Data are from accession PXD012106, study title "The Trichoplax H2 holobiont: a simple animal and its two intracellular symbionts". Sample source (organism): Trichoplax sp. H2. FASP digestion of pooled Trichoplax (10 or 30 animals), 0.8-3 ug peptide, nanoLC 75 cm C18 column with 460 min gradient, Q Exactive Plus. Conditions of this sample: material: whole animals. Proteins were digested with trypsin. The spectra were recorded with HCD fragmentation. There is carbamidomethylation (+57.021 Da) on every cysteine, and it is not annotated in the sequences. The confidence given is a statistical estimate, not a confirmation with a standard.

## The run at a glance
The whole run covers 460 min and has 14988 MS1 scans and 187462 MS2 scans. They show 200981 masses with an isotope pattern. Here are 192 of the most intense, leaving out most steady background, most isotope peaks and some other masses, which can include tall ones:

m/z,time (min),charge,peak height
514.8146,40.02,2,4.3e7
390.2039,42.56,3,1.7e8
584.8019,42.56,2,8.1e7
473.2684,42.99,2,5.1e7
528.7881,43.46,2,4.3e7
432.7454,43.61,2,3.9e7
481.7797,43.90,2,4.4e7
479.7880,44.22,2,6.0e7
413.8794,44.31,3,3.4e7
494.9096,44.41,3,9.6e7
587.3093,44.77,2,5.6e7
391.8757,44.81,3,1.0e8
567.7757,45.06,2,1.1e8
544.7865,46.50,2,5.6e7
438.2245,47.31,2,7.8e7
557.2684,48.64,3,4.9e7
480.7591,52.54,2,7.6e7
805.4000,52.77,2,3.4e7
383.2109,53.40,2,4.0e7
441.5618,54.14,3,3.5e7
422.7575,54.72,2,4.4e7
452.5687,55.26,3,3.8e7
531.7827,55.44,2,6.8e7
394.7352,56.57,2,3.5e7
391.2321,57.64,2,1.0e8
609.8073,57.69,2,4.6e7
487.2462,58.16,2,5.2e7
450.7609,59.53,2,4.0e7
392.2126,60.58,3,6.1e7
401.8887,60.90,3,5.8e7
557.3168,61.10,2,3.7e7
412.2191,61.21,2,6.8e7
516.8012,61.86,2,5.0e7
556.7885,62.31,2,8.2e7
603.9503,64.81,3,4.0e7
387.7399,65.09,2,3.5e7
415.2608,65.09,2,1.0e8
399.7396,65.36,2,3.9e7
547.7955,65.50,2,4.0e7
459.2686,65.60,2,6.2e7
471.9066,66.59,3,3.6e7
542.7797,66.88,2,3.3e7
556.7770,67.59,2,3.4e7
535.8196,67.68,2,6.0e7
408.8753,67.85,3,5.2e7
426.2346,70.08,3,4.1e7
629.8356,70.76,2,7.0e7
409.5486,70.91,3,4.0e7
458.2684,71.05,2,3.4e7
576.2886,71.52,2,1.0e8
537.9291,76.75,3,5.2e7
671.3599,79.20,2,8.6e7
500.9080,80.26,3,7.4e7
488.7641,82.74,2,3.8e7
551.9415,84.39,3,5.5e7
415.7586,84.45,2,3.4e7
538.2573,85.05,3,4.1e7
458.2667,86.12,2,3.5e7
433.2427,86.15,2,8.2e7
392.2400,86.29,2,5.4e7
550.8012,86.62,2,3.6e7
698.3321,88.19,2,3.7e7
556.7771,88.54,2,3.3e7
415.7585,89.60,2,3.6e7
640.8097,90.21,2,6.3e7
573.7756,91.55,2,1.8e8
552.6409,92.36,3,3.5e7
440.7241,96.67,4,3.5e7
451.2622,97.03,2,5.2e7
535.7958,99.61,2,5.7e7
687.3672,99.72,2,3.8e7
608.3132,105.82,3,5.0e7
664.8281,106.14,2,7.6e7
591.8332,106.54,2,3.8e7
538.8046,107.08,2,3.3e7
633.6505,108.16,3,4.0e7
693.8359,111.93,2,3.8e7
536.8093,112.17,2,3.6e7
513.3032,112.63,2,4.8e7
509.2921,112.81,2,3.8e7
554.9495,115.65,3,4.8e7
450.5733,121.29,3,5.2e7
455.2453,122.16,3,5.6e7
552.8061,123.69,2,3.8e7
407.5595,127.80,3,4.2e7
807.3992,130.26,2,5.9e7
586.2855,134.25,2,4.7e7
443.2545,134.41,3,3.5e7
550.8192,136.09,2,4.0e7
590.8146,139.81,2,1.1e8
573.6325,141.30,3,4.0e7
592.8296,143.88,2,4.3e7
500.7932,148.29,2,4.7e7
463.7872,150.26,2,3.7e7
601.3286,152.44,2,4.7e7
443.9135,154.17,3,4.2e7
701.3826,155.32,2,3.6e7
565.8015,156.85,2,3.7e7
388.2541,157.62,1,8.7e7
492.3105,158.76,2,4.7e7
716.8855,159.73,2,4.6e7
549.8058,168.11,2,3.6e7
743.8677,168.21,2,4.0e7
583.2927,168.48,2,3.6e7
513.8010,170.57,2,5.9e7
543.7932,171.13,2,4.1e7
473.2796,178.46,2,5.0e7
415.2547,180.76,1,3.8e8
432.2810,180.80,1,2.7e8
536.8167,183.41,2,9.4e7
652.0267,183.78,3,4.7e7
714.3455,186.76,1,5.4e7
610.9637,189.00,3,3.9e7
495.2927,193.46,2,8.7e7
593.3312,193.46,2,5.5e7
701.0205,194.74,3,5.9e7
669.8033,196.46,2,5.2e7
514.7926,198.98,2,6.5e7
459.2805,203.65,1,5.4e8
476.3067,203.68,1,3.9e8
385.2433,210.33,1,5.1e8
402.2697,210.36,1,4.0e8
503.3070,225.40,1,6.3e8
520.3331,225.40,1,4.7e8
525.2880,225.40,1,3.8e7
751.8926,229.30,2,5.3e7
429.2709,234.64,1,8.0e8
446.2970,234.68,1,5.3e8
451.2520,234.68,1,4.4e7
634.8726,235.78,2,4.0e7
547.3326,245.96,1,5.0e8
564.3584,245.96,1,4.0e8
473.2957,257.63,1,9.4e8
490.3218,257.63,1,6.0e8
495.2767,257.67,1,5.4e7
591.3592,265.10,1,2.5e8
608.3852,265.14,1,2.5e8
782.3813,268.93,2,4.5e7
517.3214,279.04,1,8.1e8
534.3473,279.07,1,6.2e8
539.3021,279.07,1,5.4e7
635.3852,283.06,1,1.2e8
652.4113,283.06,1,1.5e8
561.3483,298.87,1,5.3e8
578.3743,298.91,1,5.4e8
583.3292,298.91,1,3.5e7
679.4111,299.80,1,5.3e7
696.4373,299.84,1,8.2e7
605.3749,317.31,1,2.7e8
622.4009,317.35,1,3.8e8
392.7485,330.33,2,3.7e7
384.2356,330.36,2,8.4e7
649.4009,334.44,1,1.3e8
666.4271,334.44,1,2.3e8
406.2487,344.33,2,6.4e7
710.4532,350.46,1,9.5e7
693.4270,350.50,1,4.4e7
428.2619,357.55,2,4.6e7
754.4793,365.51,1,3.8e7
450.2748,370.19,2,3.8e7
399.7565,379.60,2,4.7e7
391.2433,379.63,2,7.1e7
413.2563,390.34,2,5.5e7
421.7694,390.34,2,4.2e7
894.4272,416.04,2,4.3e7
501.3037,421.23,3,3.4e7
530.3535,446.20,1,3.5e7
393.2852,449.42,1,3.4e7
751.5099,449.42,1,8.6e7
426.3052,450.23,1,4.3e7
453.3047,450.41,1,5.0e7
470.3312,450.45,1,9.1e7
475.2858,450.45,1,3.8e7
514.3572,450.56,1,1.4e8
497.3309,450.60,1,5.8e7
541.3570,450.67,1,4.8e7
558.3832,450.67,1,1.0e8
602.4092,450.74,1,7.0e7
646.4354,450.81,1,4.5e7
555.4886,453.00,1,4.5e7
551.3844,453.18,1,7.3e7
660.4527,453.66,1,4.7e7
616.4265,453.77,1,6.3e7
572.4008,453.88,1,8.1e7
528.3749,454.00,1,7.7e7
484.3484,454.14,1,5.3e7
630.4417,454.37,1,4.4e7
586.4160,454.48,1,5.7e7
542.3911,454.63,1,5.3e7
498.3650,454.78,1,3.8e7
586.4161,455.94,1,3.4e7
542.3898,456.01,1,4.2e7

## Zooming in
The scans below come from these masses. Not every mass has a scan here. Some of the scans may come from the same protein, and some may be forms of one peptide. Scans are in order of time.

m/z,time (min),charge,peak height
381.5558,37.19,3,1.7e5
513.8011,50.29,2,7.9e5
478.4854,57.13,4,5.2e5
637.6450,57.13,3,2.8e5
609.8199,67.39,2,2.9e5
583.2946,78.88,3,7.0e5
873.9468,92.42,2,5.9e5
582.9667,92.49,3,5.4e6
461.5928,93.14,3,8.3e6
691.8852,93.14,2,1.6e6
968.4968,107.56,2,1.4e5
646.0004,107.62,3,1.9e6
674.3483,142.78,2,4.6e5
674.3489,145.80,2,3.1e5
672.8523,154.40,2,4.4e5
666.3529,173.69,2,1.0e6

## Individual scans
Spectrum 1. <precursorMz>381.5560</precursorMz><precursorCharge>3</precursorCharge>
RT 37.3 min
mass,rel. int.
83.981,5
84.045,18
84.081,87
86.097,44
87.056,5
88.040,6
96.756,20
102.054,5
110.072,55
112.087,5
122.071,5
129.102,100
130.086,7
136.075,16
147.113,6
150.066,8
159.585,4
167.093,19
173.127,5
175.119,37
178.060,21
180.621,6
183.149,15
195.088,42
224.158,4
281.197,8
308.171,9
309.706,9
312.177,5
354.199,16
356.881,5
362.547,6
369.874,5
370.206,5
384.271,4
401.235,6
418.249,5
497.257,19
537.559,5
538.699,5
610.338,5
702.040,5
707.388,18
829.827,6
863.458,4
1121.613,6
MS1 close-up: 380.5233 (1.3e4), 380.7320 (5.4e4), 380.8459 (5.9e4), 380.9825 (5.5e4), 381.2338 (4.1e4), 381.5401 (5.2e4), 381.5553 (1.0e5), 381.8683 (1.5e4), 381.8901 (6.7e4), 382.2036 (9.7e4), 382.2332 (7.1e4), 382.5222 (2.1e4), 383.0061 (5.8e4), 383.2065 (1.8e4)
Possible peptides:
- GHLKPLGQHR (near certain, 99%)
Protein: JmjC domain-containing protein (TRIADDRAFT_57500, B3RZL5, Trichoplax adhaerens)
Marked peaks: imm(Q-NH3) (84.045); imm(K-NH3) (84.081); imm(L/I) (86.097); imm(H) (110.072); imm(R-NH3) (112.087); a2 (167.093); y1 (175.119); b2 (195.088); b3 (308.171); y2 (312.177); y6++ (354.199); y9+++ (362.547); y7++ (418.249); y4 (497.257); y5 (610.338); y6 (707.388)

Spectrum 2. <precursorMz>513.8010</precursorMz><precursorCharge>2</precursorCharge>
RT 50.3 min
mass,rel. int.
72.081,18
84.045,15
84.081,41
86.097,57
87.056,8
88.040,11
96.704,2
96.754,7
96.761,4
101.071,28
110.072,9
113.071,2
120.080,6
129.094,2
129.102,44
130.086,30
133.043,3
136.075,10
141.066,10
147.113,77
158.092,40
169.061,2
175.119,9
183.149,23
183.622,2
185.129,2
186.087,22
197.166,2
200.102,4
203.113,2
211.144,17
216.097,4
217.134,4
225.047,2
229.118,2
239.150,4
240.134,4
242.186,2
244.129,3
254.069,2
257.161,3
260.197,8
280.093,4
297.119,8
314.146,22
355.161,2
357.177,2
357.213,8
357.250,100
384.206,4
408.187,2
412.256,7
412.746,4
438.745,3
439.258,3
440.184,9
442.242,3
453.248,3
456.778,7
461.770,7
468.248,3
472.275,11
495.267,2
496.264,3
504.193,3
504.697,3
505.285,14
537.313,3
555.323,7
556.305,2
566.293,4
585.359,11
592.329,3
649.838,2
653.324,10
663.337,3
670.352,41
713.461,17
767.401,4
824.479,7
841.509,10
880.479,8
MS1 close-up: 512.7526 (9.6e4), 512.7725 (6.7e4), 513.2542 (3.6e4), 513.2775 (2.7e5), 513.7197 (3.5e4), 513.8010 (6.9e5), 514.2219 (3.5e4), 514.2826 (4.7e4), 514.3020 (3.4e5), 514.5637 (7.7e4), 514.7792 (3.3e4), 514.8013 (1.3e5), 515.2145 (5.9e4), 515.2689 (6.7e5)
Possible peptides:
- NAQKIDPIK (near certain, 99%)
Protein: Uncharacterized protein (TRIADDRAFT_38228, B3S7K8, Trichoplax adhaerens)
Marked peaks: imm(Q-NH3) (84.045); imm(K-NH3) (84.081); imm(L/I) (86.097); a1 (87.056); imm(D) (88.040); imm(Q) (101.071); y1-H2O (129.102); y1-NH3 (130.086); y1 (147.113); a2 (158.092); b2-NH3 (169.061); internal PI-CO (183.149); b2 (186.087); internal AQ (200.102); internal PI (211.144); internal ID (229.118); y2-H2O (242.186); internal QK (257.161); y2 (260.197); b3-NH3 (297.119); b3 (314.146); internal KID (357.213); y3 (357.250); b7++ (384.206); y7-H2O++ (412.256); y7-NH3++ (412.746); internal IDPI (439.258); b4 (442.242); y8++ (456.778); y4 (472.275); parent-NH3++ (505.285); b5-H2O (537.313); b5 (555.323); y5 (585.359); b6-NH3 (653.324); b6 (670.352); y6 (713.461); b7 (767.401); y7-NH3 (824.479); y7 (841.509); b8 (880.479)

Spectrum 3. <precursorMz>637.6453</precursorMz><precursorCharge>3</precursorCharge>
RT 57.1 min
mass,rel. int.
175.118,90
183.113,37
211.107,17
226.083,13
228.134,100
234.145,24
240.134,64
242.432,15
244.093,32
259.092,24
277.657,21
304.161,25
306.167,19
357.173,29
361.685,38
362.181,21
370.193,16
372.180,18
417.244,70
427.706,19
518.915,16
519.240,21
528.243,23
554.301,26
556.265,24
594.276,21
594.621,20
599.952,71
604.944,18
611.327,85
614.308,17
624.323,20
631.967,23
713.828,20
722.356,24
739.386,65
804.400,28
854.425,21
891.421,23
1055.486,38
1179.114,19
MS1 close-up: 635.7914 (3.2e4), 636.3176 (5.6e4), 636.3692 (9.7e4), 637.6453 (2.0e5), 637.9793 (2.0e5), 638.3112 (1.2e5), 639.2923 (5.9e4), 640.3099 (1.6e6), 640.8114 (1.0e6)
Possible peptides:
- INEKEEISNDQGHLER (near certain, 99%)
Protein: JmjC domain-containing protein (TRIADDRAFT_57500, B3RZL5, Trichoplax adhaerens)
Marked peaks: y1 (175.118); b2-NH3 (211.107); internal NE-H2O (226.083); b2 (228.134); internal NE (244.093); internal EE (259.092); y4++ (277.657); y2 (304.161); y5++ (306.167); b3 (357.173); y6-NH3++ (361.685); y6++ (370.193); b6++ (372.180); y3 (417.244); y7++ (427.706); y9-H2O++ (519.240); y9++ (528.243); y4 (554.301); y15+++ (599.952); y5 (611.327); b5 (614.308); parent-NH3+++ (631.967); y12++ (713.828); y6-NH3 (722.356); y6 (739.386); b14++ (804.400); y7 (854.425); y9 (1055.486)

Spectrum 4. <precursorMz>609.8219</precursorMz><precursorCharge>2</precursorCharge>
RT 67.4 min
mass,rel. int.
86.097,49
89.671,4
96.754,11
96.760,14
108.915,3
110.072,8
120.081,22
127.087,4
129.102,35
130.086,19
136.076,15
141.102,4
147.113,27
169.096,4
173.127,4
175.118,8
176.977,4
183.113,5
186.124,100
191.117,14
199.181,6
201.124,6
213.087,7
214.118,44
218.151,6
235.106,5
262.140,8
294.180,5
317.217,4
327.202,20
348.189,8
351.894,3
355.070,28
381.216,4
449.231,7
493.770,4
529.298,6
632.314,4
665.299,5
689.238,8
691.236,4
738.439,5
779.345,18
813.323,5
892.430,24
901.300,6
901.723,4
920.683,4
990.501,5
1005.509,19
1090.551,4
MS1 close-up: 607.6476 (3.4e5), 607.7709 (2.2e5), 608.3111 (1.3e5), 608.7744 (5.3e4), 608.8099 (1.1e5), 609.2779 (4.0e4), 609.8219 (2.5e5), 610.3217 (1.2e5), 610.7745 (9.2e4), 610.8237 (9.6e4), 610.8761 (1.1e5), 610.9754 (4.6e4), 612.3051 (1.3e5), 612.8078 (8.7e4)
Possible peptides:
- NVIINSETGSGK (near certain, 99%)
Protein: ATP-dependent RNA helicase (TRIADDRAFT_55608, B3RVC9, Trichoplax adhaerens)
Marked peaks: imm(L/I) (86.097); y1-H2O (129.102); y1-NH3 (130.086); y1 (147.113); a2 (186.124); b2 (214.118); b3 (327.202); y4 (348.189); y5 (449.231); y7 (665.299); y8 (779.345); y9 (892.430); y10 (1005.509)

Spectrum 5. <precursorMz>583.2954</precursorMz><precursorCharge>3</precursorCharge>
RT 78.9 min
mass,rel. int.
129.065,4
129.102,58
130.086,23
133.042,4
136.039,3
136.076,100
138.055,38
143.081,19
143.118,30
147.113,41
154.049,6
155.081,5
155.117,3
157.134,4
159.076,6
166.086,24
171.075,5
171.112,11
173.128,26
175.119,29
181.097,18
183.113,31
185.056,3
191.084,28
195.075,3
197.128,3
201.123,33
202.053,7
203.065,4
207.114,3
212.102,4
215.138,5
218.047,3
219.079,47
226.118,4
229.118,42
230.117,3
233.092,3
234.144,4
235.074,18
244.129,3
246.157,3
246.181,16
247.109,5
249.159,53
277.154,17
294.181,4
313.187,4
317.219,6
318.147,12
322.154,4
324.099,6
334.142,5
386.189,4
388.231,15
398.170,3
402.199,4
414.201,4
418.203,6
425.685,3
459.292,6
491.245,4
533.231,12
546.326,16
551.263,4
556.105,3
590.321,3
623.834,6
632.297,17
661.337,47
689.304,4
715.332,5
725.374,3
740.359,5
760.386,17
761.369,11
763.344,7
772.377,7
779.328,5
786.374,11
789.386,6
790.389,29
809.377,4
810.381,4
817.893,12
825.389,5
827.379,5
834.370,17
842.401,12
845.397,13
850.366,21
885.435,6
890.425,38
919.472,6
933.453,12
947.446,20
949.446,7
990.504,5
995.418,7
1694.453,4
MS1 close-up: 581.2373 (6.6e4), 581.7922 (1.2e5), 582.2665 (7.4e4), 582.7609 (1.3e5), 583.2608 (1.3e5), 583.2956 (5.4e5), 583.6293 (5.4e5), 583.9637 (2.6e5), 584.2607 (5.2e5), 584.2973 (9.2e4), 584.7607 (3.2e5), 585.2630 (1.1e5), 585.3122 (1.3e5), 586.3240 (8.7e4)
Possible peptides:
- LDASDKQSIEN[+0.9840]SAAAVK (near certain, 98%)
Protein: Uncharacterized protein (TRIADDRAFT_37770, B3RWQ8, Trichoplax adhaerens)
Marked peaks: y1-H2O (129.102); y1-NH3 (130.086); y1 (147.113); a2 (201.123); b2 (229.118); y2 (246.181); internal AAAV (313.187); y3 (317.219); internal ASDK (402.199); b8-H2O++ (414.201); y5 (459.292); y6 (546.326); y12++ (623.834); b7-H2O (740.359); y15++ (760.386); y8-H2O (772.377); y8 (790.389); y16-NH3++ (809.377); y16++ (817.893); b8-H2O (827.379); b8 (845.397); y10 (990.504)

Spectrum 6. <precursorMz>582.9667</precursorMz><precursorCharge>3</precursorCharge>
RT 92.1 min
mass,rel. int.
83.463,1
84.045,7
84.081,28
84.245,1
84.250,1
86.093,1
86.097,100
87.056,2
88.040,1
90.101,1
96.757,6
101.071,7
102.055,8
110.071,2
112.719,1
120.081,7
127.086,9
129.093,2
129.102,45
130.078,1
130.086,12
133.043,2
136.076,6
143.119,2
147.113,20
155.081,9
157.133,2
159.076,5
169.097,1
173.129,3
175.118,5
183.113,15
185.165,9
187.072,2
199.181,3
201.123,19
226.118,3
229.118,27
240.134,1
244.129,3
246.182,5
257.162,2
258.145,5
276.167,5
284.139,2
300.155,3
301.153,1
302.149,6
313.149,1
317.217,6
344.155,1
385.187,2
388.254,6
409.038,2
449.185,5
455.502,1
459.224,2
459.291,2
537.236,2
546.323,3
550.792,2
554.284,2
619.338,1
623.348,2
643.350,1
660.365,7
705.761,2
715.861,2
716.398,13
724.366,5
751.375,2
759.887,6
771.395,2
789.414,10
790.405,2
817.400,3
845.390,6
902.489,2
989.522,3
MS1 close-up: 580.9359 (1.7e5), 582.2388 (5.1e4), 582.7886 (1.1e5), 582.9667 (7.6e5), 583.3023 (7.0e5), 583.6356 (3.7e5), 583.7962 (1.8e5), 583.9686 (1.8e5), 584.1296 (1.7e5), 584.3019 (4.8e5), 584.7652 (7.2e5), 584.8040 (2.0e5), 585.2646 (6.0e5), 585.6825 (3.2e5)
Against scan 5, the neutral mass is about 0.99 Da lighter. Recurring here: that scan's b2, b8, y1, y2, y3, y5 and y6. Moved by the same mass, divided by the ion's charge: that scan's y8 to 789.414, y10 to 989.522, y12++ to 623.348, y15++ to 759.887, y16++ to 817.400.
Possible peptides:
- LDASDKQSIENSAAAVK (near certain, 99%)
Protein: Uncharacterized protein (TRIADDRAFT_37770, B3RWQ8, Trichoplax adhaerens)
Marked peaks: imm(E-H2O) (84.045); imm(K-NH3) (84.081); imm(L/I) (86.097); imm(N) (87.056); imm(D) (88.040); imm(Q) (101.071); imm(E) (102.055); y1-H2O (129.102); y1-NH3 (130.086); y1 (147.113); internal AS (159.076); internal DA (187.072); a2 (201.123); b2 (229.118); internal DK (244.129); y2 (246.182); internal KQ (257.162); b3 (300.155); y3 (317.217); internal NSAA (344.155); y4 (388.254); y5 (459.291); y6 (546.323); y12++ (623.348); y7 (660.365); y14-NH3++ (715.861); y14++ (724.366); y15-NH3++ (751.375); y15++ (759.887); y8-H2O (771.395); y8 (789.414); y16++ (817.400); b8 (845.390); y9 (902.489); y10 (989.522)

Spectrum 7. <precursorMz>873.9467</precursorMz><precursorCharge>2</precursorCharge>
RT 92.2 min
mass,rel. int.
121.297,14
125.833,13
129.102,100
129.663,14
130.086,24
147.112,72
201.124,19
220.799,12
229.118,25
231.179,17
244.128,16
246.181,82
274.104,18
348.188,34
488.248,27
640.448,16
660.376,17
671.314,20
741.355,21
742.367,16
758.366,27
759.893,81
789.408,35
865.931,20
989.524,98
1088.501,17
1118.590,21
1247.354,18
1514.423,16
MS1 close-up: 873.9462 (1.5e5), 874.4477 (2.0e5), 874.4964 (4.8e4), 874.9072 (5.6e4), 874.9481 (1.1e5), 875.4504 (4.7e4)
Same neutral mass as scan 6, at another charge and at about the same time. The peaks in common include scan 6's b2, y1, y2, y8, y10 and y15++.
Possible peptides:
- LDASDKQSIENSAAAVK (very likely, 90%)
Protein: Uncharacterized protein (TRIADDRAFT_37770, B3RWQ8, Trichoplax adhaerens)
Marked peaks: y1-H2O (129.102); y1-NH3 (130.086); y1 (147.112); a2 (201.124); b2 (229.118); internal DK (244.128); y2 (246.181); internal DAS (274.104); b13-H2O++ (671.314); b7 (758.366); y15++ (759.893); y8 (789.408); y10 (989.524)

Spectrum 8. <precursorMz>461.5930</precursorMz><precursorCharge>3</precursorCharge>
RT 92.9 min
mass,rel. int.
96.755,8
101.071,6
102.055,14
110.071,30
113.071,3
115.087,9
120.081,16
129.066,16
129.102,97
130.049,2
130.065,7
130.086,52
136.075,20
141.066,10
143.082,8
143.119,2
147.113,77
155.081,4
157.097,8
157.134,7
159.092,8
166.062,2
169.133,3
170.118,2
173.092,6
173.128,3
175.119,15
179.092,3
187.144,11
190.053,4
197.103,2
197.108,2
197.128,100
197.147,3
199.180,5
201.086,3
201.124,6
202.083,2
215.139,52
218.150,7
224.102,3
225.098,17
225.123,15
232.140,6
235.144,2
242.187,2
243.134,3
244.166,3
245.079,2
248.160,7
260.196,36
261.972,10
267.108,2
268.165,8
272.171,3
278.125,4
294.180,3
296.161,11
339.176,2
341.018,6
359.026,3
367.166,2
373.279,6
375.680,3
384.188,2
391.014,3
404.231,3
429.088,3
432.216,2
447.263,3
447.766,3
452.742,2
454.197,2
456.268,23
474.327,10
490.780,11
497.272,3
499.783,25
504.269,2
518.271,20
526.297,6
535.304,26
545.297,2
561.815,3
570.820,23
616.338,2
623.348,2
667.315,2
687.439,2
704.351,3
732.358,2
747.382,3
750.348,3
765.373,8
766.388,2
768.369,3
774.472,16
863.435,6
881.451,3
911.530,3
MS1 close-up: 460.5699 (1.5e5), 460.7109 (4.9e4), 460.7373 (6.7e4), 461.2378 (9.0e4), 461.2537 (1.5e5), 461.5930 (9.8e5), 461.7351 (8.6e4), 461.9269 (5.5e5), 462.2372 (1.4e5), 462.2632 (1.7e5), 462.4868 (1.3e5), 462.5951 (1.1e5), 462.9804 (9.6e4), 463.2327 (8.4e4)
Possible peptides:
- ELAASHSNVTIIK (near certain, 99%)
Protein: Uncharacterized protein (TRIADDRAFT_37770, B3RWQ8, Trichoplax adhaerens)
Marked peaks: a1 (102.055); imm(H) (110.071); internal AA-CO (115.087); y1-H2O (129.102); y1-NH3 (130.086); internal AA (143.082); y1 (147.113); internal VT-CO (173.128); y3++ (187.144); internal SH-CO (197.103); internal VT (201.124); internal SN (202.083); a2 (215.139); internal SH (225.098); b2-H2O (225.123); y2-H2O (242.187); b2 (243.134); y2 (260.196); b3-H2O (296.161); y3 (373.279); y8-H2O++ (447.263); y8-H2O++ isotope (447.766); y8++ (456.268); y4 (474.327); y9-H2O++ (490.780); y9++ (499.783); y10-H2O++ (526.297); y10++ (535.304); y11-H2O++ (561.815); y11++ (570.820); y6 (687.439); y7 (774.472); y8 (911.530)

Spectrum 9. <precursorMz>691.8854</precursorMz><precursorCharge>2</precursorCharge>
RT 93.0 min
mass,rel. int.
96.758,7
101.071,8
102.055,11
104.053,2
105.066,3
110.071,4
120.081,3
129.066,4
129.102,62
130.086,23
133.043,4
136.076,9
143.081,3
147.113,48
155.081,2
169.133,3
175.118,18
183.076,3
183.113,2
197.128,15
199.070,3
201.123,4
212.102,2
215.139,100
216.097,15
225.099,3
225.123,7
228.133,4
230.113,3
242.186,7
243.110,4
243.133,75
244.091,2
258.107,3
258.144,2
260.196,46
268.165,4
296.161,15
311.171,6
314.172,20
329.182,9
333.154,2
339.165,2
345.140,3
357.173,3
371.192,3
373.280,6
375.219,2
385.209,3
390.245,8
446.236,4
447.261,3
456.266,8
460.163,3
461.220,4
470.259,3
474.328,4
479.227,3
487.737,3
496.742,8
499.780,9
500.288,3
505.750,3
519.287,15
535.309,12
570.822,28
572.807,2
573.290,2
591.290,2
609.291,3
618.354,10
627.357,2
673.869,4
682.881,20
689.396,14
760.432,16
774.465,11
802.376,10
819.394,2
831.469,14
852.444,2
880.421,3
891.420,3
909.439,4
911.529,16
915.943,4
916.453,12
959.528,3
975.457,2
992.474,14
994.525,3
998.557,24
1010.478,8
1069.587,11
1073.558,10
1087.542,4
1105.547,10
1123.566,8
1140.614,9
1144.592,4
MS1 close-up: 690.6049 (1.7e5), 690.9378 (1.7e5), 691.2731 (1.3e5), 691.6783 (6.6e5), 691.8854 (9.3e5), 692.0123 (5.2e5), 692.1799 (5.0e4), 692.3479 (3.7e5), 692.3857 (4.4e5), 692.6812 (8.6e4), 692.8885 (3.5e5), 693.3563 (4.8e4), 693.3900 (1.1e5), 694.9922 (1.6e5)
Same neutral mass as scan 8, at another charge and at about the same time. The peaks in common include scan 8's y3, y4, y7, y8, y8++, y9++, y10++ and y11++.
Possible peptides:
- ELAASHSNVTIIK (near certain, 99%)
Protein: Uncharacterized protein (TRIADDRAFT_37770, B3RWQ8, Trichoplax adhaerens)
Marked peaks: a1 (102.055); imm(H) (110.071); y1-H2O (129.102); y1-NH3 (130.086); internal AA (143.081); y1 (147.113); internal VT-H2O (183.113); internal VT (201.123); internal AAS-H2O (212.102); a2 (215.139); internal SH (225.099); b2-H2O (225.123); internal AAS (230.113); y2-H2O (242.186); b2 (243.133); y2 (260.196); b3-H2O (296.161); b3 (314.172); y3 (373.280); b4 (385.209); y8-H2O++ (447.261); y8++ (456.266); y4 (474.328); b10-H2O++ (496.742); y9++ (499.780); b10++ (505.750); y10++ (535.309); y11++ (570.822); b6-H2O (591.290); b6 (609.291); y12-H2O++ (618.354); y12++ (627.357); parent-H2O++ (682.881); y7 (774.465); b9-H2O (891.420); b9 (909.439); y8 (911.529); b10-H2O (992.474); y9 (998.557); b10 (1010.478); y10 (1069.587); b11-H2O (1105.547); b11 (1123.566)
Probably co-isolated: IEAGVTNEDANQAAAVESKR (3+, m/z 691.68): y1 (175.118); b4 (371.192); y3 (390.245); b5 (470.259); y4 (519.287); y6 (689.396); y7 (760.432); y8 (831.469); y9 (959.528)

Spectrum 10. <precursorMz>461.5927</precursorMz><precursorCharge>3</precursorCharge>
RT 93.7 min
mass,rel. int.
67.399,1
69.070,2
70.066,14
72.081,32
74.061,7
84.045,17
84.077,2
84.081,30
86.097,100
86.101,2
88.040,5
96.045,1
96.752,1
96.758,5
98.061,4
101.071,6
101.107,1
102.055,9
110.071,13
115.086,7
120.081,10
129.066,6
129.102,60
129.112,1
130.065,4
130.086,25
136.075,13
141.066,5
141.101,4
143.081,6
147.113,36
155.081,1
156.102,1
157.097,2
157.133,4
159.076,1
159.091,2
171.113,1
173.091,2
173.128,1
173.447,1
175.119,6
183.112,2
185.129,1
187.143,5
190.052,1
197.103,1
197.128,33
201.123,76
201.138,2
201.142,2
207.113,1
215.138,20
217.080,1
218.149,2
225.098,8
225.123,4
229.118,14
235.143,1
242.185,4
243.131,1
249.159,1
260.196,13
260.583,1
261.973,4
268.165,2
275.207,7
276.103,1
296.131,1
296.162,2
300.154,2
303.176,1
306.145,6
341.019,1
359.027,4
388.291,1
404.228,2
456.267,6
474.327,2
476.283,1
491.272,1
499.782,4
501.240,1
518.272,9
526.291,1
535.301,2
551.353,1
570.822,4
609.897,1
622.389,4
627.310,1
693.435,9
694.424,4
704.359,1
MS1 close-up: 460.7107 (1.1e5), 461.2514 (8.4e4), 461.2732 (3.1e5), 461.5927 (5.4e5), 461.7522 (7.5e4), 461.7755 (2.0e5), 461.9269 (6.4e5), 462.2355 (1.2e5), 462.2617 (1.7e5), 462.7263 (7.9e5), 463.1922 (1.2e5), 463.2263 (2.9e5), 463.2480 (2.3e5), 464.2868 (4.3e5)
Same neutral mass as scan 9, at another charge. Recurring here: that scan's b2, y1, y2, y4, y8++, y9++, y10++ and y11++.
Possible peptides:
- ELAASHSNVTIIK (near certain, 99%)
Protein: Uncharacterized protein (TRIADDRAFT_37770, B3RWQ8, Trichoplax adhaerens)
Marked peaks: imm(V) (72.081); y1++ (74.061); imm(E-H2O) (84.045); imm(K-NH3) (84.081); imm(L/I) (86.097); imm(K) (101.107); a1 (102.055); imm(H) (110.071); y1-H2O (129.102); y1-NH3 (130.086); y1 (147.113); y3++ (187.143); a2 (215.138); b2-H2O (225.123); y2-H2O (242.185); b2 (243.131); y2 (260.196); b3-H2O (296.162); y8++ (456.267); y4 (474.327); y9-NH3++ (491.272); y9++ (499.782); y10-H2O++ (526.291); y10++ (535.301); y11++ (570.822)
Probably co-isolated: DIAAYIKK (2+, m/z 461.27): b2 (229.118); y2 (275.207); b3 (300.154); y3 (388.291); y4 (551.353); y5 (622.389)

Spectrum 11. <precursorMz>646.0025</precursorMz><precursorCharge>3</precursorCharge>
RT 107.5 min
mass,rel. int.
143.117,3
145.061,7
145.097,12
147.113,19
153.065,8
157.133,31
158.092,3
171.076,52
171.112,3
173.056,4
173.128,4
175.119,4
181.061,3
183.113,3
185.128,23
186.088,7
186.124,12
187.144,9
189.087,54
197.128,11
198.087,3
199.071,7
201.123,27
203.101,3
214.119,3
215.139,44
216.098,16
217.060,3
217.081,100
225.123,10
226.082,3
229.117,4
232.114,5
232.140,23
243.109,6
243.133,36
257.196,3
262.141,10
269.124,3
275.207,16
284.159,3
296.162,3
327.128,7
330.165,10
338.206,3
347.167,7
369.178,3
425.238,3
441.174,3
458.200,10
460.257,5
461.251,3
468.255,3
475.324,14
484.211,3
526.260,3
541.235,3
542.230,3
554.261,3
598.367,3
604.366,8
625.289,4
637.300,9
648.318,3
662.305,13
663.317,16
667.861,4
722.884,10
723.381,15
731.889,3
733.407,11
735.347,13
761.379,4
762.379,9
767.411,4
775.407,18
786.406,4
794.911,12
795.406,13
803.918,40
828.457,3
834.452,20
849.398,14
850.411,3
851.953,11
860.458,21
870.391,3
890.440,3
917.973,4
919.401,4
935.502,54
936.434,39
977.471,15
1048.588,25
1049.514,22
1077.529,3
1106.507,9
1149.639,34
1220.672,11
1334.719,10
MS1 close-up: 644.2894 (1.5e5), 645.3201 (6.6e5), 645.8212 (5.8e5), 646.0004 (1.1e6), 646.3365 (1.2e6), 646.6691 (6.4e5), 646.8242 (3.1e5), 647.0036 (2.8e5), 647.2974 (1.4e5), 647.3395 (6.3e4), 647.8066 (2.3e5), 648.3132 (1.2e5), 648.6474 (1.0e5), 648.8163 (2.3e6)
Possible peptides:
- TDLGSQNATLTTEESIKK (near certain, 99%)
Protein: Uncharacterized protein (TRIADDRAFT_37770, B3RWQ8, Trichoplax adhaerens)
Marked peaks: internal LG-CO (143.117); internal GS (145.061); y1 (147.113); internal NA-CO (158.092); internal LG (171.112); internal SI-CO (173.128); internal SI-H2O (183.113); internal NA (186.088); internal TL-CO (187.144); a2 (189.087); internal TL-H2O (197.128); internal SQ-H2O (198.087); b2-H2O (199.071); internal SI (201.123); internal TT (203.101); internal TL (215.139); internal SQ (216.098); b2 (217.081); internal DL (229.117); internal QN (243.109); y2-H2O (257.196); y2 (275.207); b3 (330.165); b4-H2O (369.178); y8++ (468.255); y4 (475.324); y5 (604.366); y12++ (667.861); y13-H2O++ (722.884); y13-NH3++ (723.381); y13++ (731.889); y6 (733.407); y14++ (775.407); y15-H2O++ (794.911); y15-NH3++ (795.406); y15++ (803.918); y7 (834.452); y16-NH3++ (851.953); y16++ (860.458); b9-H2O (870.391); y17++ (917.973); y8 (935.502); y9 (1048.588); y10 (1149.639); y11 (1220.672); y12 (1334.719)

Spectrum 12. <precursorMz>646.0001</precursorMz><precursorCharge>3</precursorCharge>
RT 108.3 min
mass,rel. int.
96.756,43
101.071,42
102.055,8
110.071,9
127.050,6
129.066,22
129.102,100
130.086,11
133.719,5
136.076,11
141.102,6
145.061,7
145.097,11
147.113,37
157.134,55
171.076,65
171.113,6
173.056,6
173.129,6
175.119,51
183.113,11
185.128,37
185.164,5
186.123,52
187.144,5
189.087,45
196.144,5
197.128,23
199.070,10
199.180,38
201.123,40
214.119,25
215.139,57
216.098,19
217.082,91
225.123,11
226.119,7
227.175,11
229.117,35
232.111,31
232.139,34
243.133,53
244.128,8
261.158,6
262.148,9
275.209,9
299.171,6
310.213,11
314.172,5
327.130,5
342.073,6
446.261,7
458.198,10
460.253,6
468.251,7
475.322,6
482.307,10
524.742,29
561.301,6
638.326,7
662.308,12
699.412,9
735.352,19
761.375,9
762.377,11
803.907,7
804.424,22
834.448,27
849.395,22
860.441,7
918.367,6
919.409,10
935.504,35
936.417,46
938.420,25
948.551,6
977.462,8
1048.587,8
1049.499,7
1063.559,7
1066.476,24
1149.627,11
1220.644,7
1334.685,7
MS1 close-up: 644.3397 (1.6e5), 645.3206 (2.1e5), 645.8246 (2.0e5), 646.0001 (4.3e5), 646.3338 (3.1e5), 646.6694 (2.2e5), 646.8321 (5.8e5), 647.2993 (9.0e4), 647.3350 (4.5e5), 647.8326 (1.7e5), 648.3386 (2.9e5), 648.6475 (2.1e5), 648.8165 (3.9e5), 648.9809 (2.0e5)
The same precursor as scan 11. Shared peaks include scan 11's y2, y4, y7, y8, y8++, y9, y10 and y15++.
Possible peptides:
- TDLGSQNATLTTEESIKK (near certain, 99%)
Protein: Uncharacterized protein (TRIADDRAFT_37770, B3RWQ8, Trichoplax adhaerens)
Marked peaks: imm(Q) (101.071); imm(E) (102.055); y1-H2O (129.102); y1-NH3 (130.086); y1 (147.113); a2 (189.087); b2-H2O (199.070); b2 (217.082); y2 (275.209); y8++ (468.251); y4 (475.322); y15++ (803.907); y7 (834.448); y8 (935.504); y9 (1048.587); y10 (1149.627)

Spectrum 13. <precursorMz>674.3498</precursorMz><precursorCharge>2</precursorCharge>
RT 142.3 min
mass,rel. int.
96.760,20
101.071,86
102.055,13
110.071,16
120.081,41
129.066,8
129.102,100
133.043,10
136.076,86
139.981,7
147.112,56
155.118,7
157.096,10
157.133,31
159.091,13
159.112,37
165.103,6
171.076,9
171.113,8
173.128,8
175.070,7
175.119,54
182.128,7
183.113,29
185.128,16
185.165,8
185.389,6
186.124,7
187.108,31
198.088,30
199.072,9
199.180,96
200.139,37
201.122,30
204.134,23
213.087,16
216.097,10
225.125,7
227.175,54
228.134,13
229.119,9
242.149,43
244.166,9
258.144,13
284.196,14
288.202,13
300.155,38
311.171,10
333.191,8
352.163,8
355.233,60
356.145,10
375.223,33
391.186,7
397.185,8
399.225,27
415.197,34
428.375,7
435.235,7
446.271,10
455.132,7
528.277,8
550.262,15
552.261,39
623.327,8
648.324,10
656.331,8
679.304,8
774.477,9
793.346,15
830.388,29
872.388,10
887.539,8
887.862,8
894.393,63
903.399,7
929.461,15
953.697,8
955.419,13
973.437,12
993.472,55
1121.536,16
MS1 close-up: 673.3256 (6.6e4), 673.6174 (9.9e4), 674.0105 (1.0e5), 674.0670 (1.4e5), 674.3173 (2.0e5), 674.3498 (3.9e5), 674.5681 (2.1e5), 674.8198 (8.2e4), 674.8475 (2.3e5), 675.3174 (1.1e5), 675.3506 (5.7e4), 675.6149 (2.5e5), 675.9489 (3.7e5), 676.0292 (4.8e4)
Possible peptides:
- LLQVTNEDM[+15.9949]IR (near certain, 99%)
Protein: Uncharacterized protein (TRIADDRAFT_37770, B3RWQ8, Trichoplax adhaerens)
Marked peaks: imm(Q) (101.071); imm(E) (102.055); y1 (175.119); a2 (199.180); b2 (227.175); y2 (288.202); b3 (355.233); y6++ (397.185); y3 (435.235); y4 (550.262); y9-H2O++ (552.261); y5 (679.304); y6 (793.346); y7 (894.393); y8-CH4SO (929.461); y8 (993.472); y9 (1121.536)

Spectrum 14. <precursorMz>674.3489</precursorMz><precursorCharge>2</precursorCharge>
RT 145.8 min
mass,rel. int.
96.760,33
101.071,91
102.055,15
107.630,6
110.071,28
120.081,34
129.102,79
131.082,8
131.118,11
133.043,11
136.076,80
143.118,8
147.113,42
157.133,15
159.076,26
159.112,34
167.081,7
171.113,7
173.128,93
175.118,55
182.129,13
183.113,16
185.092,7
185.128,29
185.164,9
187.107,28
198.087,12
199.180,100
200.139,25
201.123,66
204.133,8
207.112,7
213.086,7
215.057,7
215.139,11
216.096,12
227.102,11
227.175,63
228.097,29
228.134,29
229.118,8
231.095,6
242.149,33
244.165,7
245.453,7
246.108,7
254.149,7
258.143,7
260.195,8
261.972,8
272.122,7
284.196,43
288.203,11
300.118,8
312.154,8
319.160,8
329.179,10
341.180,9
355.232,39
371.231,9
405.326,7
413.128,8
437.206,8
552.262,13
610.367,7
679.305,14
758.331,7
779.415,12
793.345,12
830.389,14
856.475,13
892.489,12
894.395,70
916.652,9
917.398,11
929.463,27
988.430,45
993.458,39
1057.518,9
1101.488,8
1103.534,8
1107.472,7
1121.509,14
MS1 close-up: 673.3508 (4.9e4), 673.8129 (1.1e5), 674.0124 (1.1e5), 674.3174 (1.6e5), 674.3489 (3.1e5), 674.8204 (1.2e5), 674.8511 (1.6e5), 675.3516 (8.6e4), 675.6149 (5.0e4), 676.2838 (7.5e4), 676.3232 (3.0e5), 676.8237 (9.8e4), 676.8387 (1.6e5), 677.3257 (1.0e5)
The same precursor as scan 13, but 3 min later. Shared peaks include that scan's b2, b3, y1, y2, y5, y6, y7 and y8.
Possible peptides:
- LLQVTNEDM[+15.9949]IR (near certain, 99%)
Protein: Uncharacterized protein (TRIADDRAFT_37770, B3RWQ8, Trichoplax adhaerens)
Marked peaks: imm(Q) (101.071); imm(E) (102.055); y1 (175.118); a2 (199.180); b2 (227.175); y2 (288.203); internal QVT (329.179); b3 (355.232); y9-H2O++ (552.262); y5 (679.305); y6 (793.345); y7 (894.395); y8-CH4SO (929.463); y8 (993.458); y9-CH4SO (1057.518); y9 (1121.509)

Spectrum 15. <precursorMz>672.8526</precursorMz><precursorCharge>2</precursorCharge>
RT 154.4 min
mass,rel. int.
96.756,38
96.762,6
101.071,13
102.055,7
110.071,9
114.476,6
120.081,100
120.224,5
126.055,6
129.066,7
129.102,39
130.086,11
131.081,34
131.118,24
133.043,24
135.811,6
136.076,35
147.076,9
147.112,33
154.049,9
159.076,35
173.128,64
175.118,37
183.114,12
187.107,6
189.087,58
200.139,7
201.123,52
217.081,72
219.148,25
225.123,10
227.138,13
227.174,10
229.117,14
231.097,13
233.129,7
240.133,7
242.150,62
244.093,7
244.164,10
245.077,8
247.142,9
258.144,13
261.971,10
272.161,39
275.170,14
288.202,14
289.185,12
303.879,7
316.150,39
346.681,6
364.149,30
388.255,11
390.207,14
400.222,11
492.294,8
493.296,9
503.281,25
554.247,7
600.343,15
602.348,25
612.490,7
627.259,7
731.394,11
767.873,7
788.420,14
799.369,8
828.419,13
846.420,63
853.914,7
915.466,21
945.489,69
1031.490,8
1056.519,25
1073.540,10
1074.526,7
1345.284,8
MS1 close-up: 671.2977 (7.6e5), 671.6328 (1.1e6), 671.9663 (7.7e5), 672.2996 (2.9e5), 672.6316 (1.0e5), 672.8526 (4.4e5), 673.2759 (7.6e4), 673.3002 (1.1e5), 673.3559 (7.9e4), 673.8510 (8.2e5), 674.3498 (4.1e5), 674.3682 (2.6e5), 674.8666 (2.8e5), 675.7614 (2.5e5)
Possible peptides:
- SALQVDEVDLQK (near certain, 99%)
Protein: JmjC domain-containing protein (TRIADDRAFT_57500, B3RZL5, Trichoplax adhaerens)
Marked peaks: imm(Q) (101.071); imm(E) (102.055); y1-H2O (129.102); y1-NH3 (130.086); a2 (131.081); y1 (147.112); b2 (159.076); a3 (244.164); y2-NH3 (258.144); b3 (272.161); y2 (275.170); y3 (388.255); b4 (400.222); y4 (503.281); y5 (602.348); y6 (731.394); y7-H2O (828.419); y7 (846.420); y8 (945.489); y9-NH3 (1056.519); y9 (1073.540)

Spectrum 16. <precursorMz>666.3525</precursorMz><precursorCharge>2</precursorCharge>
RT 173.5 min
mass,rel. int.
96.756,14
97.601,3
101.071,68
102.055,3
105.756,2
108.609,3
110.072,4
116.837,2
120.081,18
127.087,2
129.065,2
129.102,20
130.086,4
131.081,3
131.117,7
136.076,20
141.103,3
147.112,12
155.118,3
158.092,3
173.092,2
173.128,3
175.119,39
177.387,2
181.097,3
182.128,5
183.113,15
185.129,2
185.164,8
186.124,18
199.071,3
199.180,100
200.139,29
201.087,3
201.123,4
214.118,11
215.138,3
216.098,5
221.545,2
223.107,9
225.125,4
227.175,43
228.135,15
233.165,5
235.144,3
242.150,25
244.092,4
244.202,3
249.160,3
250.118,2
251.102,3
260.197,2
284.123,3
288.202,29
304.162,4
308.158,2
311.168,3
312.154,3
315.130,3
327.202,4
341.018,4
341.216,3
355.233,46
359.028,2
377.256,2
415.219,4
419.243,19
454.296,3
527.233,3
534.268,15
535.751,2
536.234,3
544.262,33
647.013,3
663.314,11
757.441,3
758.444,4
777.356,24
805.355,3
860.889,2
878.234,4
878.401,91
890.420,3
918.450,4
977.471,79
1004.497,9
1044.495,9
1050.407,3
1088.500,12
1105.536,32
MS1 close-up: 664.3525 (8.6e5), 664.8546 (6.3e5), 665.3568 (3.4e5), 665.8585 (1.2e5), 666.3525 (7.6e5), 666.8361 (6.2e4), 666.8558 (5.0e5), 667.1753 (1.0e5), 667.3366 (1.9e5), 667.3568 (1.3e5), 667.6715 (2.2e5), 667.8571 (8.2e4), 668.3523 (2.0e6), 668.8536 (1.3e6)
Relative to scan 14, this peptide measures about 15.99 Da lighter. Shared peaks include that scan's b2, b3, y1 and y2. Moved by the same mass: scan 14's y5 to 663.314, y6 to 777.356, y7 to 878.401, y8 to 977.471, y9 to 1105.536.
Possible peptides:
- LLQVTNEDMIR (near certain, 99%)
Protein: Uncharacterized protein (TRIADDRAFT_37770, B3RWQ8, Trichoplax adhaerens)
Marked peaks: imm(Q) (101.071); imm(E) (102.055); y1-NH3 (158.092); internal VT-CO (173.128); y1 (175.119); internal VT-H2O (183.113); a2 (199.180); internal QV-CO (200.139); internal VT (201.123); internal TN (216.098); b2 (227.175); internal QV (228.135); internal LQ (242.150); internal NE (244.092); y2 (288.202); internal LQV (341.216); b3 (355.233); y3 (419.243); y4 (534.268); y9-H2O++ (544.262); y5 (663.314); y6 (777.356); y7 (878.401); y8 (977.471); b9 (1044.495); y9-NH3 (1088.500); y9 (1105.536)

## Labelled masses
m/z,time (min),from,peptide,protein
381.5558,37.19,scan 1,GHLKPLGQHR,JmjC domain-containing protein (B3RZL5)
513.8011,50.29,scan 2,NAQKIDPIK,Uncharacterized protein (B3S7K8)
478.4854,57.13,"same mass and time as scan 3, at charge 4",INEKEEISNDQGHLER,JmjC domain-containing protein (B3RZL5)
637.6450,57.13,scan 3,INEKEEISNDQGHLER,JmjC domain-containing protein (B3RZL5)
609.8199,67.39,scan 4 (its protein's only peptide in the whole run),NVIINSETGSGK,ATP-dependent RNA helicase (B3RVC9) (rests on one peptide)
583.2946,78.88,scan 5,LDASDKQSIEN[+0.9840]SAAAVK,Uncharacterized protein (B3RWQ8)
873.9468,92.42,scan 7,LDASDKQSIENSAAAVK,Uncharacterized protein (B3RWQ8)
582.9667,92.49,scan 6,LDASDKQSIENSAAAVK,Uncharacterized protein (B3RWQ8)
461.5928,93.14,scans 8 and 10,ELAASHSNVTIIK,Uncharacterized protein (B3RWQ8)
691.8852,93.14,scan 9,ELAASHSNVTIIK,Uncharacterized protein (B3RWQ8)
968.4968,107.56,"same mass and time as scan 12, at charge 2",TDLGSQNATLTTEESIKK,Uncharacterized protein (B3RWQ8)
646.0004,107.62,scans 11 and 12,TDLGSQNATLTTEESIKK,Uncharacterized protein (B3RWQ8)
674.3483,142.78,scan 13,LLQVTNEDM[+15.9949]IR,Uncharacterized protein (B3RWQ8)
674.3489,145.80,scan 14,LLQVTNEDM[+15.9949]IR,Uncharacterized protein (B3RWQ8)
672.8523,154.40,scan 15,SALQVDEVDLQK,JmjC domain-containing protein (B3RZL5)
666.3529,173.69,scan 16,LLQVTNEDMIR,Uncharacterized protein (B3RWQ8)

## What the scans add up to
- Scans 1, 3 and 15: 3 peptides of JmjC domain-containing protein (TRIADDRAFT_57500, B3RZL5, Trichoplax adhaerens). These scans cover residues 29-38, 101-116 and 219-230 of its 530 residues.
- Scans 5, 6, 7, 8, 9, 10, 11, 12, 13, 14 and 16: 4 peptides of Uncharacterized protein (TRIADDRAFT_37770, B3RWQ8, Trichoplax adhaerens). These scans cover residues 52-81, 104-114 and 202-219 of its 245 residues.